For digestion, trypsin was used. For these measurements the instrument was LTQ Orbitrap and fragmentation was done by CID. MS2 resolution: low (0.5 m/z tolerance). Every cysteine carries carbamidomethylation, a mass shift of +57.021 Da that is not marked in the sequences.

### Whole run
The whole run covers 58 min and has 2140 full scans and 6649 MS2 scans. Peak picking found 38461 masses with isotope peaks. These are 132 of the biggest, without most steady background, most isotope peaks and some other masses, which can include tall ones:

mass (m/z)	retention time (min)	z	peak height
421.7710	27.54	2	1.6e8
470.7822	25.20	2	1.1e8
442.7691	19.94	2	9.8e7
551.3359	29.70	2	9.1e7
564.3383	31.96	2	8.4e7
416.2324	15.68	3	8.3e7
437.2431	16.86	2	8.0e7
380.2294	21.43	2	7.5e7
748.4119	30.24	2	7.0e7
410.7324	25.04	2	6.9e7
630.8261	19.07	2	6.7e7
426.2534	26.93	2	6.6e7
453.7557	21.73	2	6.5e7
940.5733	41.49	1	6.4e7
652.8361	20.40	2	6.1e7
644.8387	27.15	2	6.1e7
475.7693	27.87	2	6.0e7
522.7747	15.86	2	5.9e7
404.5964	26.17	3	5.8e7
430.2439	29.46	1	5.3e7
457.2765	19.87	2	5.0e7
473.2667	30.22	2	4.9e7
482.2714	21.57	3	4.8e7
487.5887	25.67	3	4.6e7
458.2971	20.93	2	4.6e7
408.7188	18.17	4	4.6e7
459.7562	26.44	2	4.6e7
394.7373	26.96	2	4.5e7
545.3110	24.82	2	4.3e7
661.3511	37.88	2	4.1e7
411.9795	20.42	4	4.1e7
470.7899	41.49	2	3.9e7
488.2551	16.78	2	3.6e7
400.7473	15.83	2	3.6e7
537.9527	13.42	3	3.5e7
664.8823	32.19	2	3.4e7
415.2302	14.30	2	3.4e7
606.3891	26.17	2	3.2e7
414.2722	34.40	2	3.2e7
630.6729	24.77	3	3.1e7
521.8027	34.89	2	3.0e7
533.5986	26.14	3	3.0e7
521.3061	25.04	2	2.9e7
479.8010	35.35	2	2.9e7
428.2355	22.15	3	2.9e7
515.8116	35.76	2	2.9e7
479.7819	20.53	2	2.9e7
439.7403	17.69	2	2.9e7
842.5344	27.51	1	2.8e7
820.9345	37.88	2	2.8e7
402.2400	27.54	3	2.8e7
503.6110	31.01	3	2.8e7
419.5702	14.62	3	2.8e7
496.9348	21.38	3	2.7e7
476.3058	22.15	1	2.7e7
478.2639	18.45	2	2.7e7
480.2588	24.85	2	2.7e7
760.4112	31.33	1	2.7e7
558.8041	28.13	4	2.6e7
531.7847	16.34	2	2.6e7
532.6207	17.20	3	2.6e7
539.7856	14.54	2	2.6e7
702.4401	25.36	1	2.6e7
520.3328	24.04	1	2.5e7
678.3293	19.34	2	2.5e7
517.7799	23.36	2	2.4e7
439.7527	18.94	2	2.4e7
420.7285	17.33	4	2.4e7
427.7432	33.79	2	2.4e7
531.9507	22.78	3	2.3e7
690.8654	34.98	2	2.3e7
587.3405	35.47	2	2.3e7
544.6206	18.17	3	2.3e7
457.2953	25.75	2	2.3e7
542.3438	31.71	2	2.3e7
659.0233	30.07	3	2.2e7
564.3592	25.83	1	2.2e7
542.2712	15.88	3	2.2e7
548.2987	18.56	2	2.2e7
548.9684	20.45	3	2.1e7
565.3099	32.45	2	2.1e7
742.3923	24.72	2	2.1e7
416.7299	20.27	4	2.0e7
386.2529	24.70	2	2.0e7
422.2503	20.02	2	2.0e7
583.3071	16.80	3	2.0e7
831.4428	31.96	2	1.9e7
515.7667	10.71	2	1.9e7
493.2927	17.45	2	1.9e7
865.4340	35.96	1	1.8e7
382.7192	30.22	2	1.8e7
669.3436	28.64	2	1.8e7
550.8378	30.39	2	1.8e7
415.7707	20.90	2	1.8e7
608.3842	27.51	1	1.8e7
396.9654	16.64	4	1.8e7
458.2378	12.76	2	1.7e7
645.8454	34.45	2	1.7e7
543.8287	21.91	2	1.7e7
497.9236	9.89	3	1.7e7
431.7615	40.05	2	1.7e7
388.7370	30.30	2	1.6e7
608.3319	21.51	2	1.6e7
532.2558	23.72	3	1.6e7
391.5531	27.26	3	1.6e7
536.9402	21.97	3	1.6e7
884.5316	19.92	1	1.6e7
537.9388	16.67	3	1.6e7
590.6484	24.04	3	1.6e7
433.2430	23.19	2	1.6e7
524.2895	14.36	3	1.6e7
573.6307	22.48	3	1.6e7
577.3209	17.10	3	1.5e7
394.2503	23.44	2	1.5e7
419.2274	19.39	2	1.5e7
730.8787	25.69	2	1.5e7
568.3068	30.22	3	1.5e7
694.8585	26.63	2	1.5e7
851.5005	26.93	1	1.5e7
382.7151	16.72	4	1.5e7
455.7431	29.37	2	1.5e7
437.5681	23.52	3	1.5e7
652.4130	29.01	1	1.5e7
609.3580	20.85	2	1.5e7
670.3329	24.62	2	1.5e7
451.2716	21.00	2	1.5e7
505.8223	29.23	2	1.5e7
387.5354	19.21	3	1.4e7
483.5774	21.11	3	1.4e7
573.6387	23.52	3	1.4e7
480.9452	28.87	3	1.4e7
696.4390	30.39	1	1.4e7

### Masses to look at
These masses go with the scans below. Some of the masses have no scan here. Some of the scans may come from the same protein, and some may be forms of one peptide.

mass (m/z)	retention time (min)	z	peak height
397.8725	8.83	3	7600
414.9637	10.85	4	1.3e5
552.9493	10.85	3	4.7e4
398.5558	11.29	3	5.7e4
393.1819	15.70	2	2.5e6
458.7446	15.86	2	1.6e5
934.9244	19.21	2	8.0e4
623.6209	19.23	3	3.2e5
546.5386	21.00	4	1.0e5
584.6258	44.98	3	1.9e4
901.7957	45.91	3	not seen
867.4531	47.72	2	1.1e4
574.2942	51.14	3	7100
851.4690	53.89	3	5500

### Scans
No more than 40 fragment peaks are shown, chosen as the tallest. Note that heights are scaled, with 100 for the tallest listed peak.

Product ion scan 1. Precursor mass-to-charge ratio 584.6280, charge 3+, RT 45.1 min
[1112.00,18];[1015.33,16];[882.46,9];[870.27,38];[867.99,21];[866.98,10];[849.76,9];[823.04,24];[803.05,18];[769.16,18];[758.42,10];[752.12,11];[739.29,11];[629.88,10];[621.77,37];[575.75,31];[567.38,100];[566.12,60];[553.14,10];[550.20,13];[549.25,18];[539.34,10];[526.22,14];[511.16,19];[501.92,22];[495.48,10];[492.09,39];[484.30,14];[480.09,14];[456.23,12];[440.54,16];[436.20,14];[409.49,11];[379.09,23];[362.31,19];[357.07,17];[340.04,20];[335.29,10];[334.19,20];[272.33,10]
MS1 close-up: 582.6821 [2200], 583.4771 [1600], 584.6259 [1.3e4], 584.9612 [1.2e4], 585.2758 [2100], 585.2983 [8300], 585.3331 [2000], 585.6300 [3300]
Peptide call: VVSVGPDDTLM[Oxidation]TAFQR, probability 0.90
Peak identities:
566.12 → b11 2+
492.09 → y8 2+ or b10 2+
870.27 → b9
511.16 → a6
769.16 → y6 or b8
357.07 → a4
752.12 → y6-NH3
539.34 → b6
882.46 → y7

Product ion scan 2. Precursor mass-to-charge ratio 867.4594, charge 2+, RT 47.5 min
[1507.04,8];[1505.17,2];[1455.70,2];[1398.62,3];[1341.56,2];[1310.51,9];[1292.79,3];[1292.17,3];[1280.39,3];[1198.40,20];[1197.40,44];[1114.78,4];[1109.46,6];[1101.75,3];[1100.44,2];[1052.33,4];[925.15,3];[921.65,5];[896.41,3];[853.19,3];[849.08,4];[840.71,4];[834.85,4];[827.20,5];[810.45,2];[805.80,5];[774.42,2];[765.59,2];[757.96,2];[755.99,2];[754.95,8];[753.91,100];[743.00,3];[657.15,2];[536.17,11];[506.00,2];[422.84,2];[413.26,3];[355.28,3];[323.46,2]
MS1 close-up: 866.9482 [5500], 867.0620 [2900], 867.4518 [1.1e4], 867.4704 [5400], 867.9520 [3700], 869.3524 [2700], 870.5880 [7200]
Peptide call: ILPVIPAEEAMQYMK with an M+1 precursor, probability 0.90
Peak identities:
753.91 → y13 2+
1197.40 → y10
1198.40 → y10 isotope
536.17 → b5
1310.51 → y11
1507.04 → y13
1292.79 → b12
1455.70 → b13

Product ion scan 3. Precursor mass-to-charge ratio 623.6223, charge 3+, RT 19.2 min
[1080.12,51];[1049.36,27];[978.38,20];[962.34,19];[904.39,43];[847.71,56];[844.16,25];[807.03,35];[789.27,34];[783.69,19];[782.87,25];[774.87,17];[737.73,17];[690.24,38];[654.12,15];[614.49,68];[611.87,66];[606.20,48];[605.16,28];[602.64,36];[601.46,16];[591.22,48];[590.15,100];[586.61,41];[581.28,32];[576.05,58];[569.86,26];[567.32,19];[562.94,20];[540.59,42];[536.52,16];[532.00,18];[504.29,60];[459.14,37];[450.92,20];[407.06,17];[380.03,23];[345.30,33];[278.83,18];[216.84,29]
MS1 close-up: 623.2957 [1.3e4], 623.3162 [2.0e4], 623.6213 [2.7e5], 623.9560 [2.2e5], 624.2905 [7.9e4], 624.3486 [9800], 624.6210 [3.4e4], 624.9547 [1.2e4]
Peptide call: M[Oxidation]IQTQSM[Oxidation]LDVADNSGAR, probability 0.90
Peak identities:
590.15 → b10 2+
504.29 → y5
847.71 → b16 2+
904.39 → y9
540.59 → b9 2+
690.24 → y7
789.27 → y8
581.28 → b10-H2O 2+
774.87 → b14-H2O 2+

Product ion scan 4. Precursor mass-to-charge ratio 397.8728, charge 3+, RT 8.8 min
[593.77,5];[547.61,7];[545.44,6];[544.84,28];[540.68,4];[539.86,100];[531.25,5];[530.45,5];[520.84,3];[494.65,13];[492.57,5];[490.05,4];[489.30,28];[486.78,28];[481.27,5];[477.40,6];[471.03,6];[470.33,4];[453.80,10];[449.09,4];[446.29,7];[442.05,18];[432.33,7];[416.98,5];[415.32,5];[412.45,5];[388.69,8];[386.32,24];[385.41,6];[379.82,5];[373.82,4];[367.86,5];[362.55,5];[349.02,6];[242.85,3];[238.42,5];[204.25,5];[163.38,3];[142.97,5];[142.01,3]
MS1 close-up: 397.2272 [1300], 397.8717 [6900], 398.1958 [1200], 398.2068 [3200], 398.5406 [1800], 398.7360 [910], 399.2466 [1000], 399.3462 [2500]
Peptide call: ITKNCEIEGK, probability 0.95
Peak identities:
539.86 → y9 2+
489.30 → y8 2+
494.65 → b8 2+
446.29 → y4
204.25 → y2

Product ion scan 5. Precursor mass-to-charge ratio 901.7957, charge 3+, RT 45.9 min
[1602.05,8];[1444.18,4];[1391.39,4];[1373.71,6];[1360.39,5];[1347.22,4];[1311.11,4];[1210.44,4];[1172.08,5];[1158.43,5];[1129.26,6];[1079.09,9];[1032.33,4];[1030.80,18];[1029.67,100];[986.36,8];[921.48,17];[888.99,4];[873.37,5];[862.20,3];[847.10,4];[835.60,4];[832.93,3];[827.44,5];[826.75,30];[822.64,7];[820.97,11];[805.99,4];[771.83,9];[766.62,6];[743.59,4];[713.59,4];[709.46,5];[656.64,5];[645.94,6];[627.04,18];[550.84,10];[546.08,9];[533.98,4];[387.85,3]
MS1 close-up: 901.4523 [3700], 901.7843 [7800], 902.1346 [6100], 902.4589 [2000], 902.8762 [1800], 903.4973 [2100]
Peptide call: VALREGSLVVNSSQGGGTKDTWVVED, probability 0.50; else anything else, probability 0.50
Peak identities:
826.75 → b8
921.48 → b19 2+
1373.71 → y13-H2O
713.59 → b7
1210.44 → y23 2+

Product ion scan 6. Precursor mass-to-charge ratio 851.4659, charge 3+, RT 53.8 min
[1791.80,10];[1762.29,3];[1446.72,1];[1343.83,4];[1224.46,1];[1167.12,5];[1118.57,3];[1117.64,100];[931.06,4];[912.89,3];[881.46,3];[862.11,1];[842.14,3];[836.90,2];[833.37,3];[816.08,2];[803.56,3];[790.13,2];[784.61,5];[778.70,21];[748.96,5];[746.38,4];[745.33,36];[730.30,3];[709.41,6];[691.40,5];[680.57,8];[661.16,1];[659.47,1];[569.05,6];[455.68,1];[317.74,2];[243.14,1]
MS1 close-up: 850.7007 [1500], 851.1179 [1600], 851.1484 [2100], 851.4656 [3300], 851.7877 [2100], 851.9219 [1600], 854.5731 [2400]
Peptide call: AFVPLYVAEDSGIEEKIETIVTK with an M+1 precursor, probability 0.90
Peak identities:
1117.64 → y20 2+
745.33 → y20 3+
778.70 → y21 3+
680.57 → y12 2+
691.40 → b6
1167.12 → y21 2+
931.06 → y17 2+
803.56 → y7
833.37 → a8
881.46 → y16 2+
1446.72 → y13

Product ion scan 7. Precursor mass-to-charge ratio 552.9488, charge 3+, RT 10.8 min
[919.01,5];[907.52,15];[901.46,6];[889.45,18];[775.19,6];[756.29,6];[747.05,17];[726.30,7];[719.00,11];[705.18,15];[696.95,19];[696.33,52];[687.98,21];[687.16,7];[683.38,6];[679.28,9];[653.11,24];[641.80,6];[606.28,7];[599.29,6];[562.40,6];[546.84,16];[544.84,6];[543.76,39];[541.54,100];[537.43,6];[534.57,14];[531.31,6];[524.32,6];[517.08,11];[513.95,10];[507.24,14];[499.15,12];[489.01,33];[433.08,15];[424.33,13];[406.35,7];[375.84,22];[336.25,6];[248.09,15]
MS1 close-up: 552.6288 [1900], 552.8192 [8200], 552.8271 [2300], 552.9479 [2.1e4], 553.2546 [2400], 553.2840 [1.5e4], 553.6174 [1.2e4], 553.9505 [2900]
Peptide call: QYKNPHNGEVIETK, probability 0.85; else anything else, probability 0.15
Peak identities:
696.33 → b12-H2O 2+
889.45 → y8
747.05 → b13-H2O 2+
705.18 → b12 2+
248.09 → y2
513.95 → y9 2+
562.40 → y10 2+
683.38 → y12 2+

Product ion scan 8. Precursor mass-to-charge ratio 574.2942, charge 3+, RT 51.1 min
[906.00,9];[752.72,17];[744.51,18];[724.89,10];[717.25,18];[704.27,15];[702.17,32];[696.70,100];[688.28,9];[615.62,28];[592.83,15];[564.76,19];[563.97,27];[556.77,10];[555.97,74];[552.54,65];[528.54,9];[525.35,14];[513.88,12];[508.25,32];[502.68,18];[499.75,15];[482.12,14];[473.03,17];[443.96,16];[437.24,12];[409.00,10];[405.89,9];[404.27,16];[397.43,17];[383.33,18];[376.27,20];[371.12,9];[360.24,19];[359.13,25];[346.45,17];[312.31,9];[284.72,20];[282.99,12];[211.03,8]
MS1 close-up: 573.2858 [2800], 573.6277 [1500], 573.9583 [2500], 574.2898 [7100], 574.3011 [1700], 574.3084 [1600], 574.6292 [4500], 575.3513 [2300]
Peptide call: SKDEPYSVYGLVAHR, probability 0.55; else anything else, probability 0.45
Peak identities:
696.70 → b13-H2O 2+ or b13-NH3 2+
702.17 → b6-H2O
563.97 → b10 2+
383.33 → y3
404.27 → b7 2+
482.12 → y4
312.31 → y2

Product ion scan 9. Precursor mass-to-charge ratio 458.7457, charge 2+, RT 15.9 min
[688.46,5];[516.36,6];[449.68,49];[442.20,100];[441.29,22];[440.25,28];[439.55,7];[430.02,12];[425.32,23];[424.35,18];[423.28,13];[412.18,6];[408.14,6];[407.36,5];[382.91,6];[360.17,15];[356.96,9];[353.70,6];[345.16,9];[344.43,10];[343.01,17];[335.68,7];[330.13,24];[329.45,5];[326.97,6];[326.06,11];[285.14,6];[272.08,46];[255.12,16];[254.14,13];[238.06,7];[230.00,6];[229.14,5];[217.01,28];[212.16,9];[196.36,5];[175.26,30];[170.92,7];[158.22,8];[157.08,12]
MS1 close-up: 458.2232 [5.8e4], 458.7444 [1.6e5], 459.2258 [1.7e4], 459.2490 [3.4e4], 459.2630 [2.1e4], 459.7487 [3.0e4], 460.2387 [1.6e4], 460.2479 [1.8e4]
Peptide call: TQLVGENR, probability 0.35; else anything else, probability 0.65
Peak identities:
442.20 → b4
449.68 → precursor-H2O 2+
272.08 → y2-NH3
175.26 → y1
425.32 → b4-NH3
424.35 → b4-H2O
343.01 → b3
157.08 → y1-H2O
326.06 → b3-NH3
344.43 → y6 2+
212.16 → b2-H2O
238.06 → y4 2+
408.14 → y7 2+
230.00 → b2

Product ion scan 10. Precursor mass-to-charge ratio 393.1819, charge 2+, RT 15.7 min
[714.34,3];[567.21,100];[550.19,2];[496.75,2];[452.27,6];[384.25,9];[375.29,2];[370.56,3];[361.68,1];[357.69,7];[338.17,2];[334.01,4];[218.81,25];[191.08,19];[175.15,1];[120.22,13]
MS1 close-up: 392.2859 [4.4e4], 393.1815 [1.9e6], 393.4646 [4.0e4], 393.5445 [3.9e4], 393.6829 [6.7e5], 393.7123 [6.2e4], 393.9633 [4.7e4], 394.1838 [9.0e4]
Peptide call: MSAYTGR, probability 0.80; else anything else, probability 0.20
Peak identities:
567.21 → y5
218.81 → b2
191.08 → a2
384.25 → precursor-H2O 2+
175.15 → y1

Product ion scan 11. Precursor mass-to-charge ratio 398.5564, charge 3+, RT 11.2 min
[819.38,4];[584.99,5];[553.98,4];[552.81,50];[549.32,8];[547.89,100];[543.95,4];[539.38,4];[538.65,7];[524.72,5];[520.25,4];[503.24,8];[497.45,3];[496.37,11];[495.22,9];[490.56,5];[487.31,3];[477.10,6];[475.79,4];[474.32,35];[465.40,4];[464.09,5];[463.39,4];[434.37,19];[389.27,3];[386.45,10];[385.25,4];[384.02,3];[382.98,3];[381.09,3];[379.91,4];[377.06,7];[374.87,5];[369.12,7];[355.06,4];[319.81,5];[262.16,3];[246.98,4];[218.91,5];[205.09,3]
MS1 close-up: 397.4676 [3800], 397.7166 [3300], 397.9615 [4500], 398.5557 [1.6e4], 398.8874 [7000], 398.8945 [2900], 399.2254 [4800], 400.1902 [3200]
Peptide call: VFKSTQKAVDA, probability 0.99
Peak identities:
547.89 → y10 2+
552.81 → b10 2+
474.32 → y9 2+
495.22 → b9 2+
503.24 → y5
218.91 → a2
246.98 → b2

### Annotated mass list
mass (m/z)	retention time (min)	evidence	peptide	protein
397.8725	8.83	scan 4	ITKNCEIEGK	-
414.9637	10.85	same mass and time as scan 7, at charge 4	QYKNPHNGEVIETK	-
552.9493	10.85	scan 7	QYKNPHNGEVIETK	-
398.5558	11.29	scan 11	VFKSTQKAVDA	-
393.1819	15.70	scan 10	MSAYTGR (uncertain)	-
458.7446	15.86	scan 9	TQLVGENR (only a guess)	-
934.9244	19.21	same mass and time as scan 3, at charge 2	M[Oxidation]IQTQSM[Oxidation]LDVADNSGAR	-
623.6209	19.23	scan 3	M[Oxidation]IQTQSM[Oxidation]LDVADNSGAR	-
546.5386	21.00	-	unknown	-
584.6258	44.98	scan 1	VVSVGPDDTLM[Oxidation]TAFQR	-
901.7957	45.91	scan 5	VALREGSLVVNSSQGGGTKDTWVVED (uncertain)	-
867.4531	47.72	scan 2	ILPVIPAEEAMQYMK with an M+1 precursor	Pyruvate-ferredoxin/flavodoxin oxidoreductase (A0A2T5IL92)
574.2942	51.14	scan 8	SKDEPYSVYGLVAHR (uncertain)	-
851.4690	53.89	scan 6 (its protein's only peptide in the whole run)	AFVPLYVAEDSGIEEKIETIVTK with an M+1 precursor	fhs (rests on one peptide)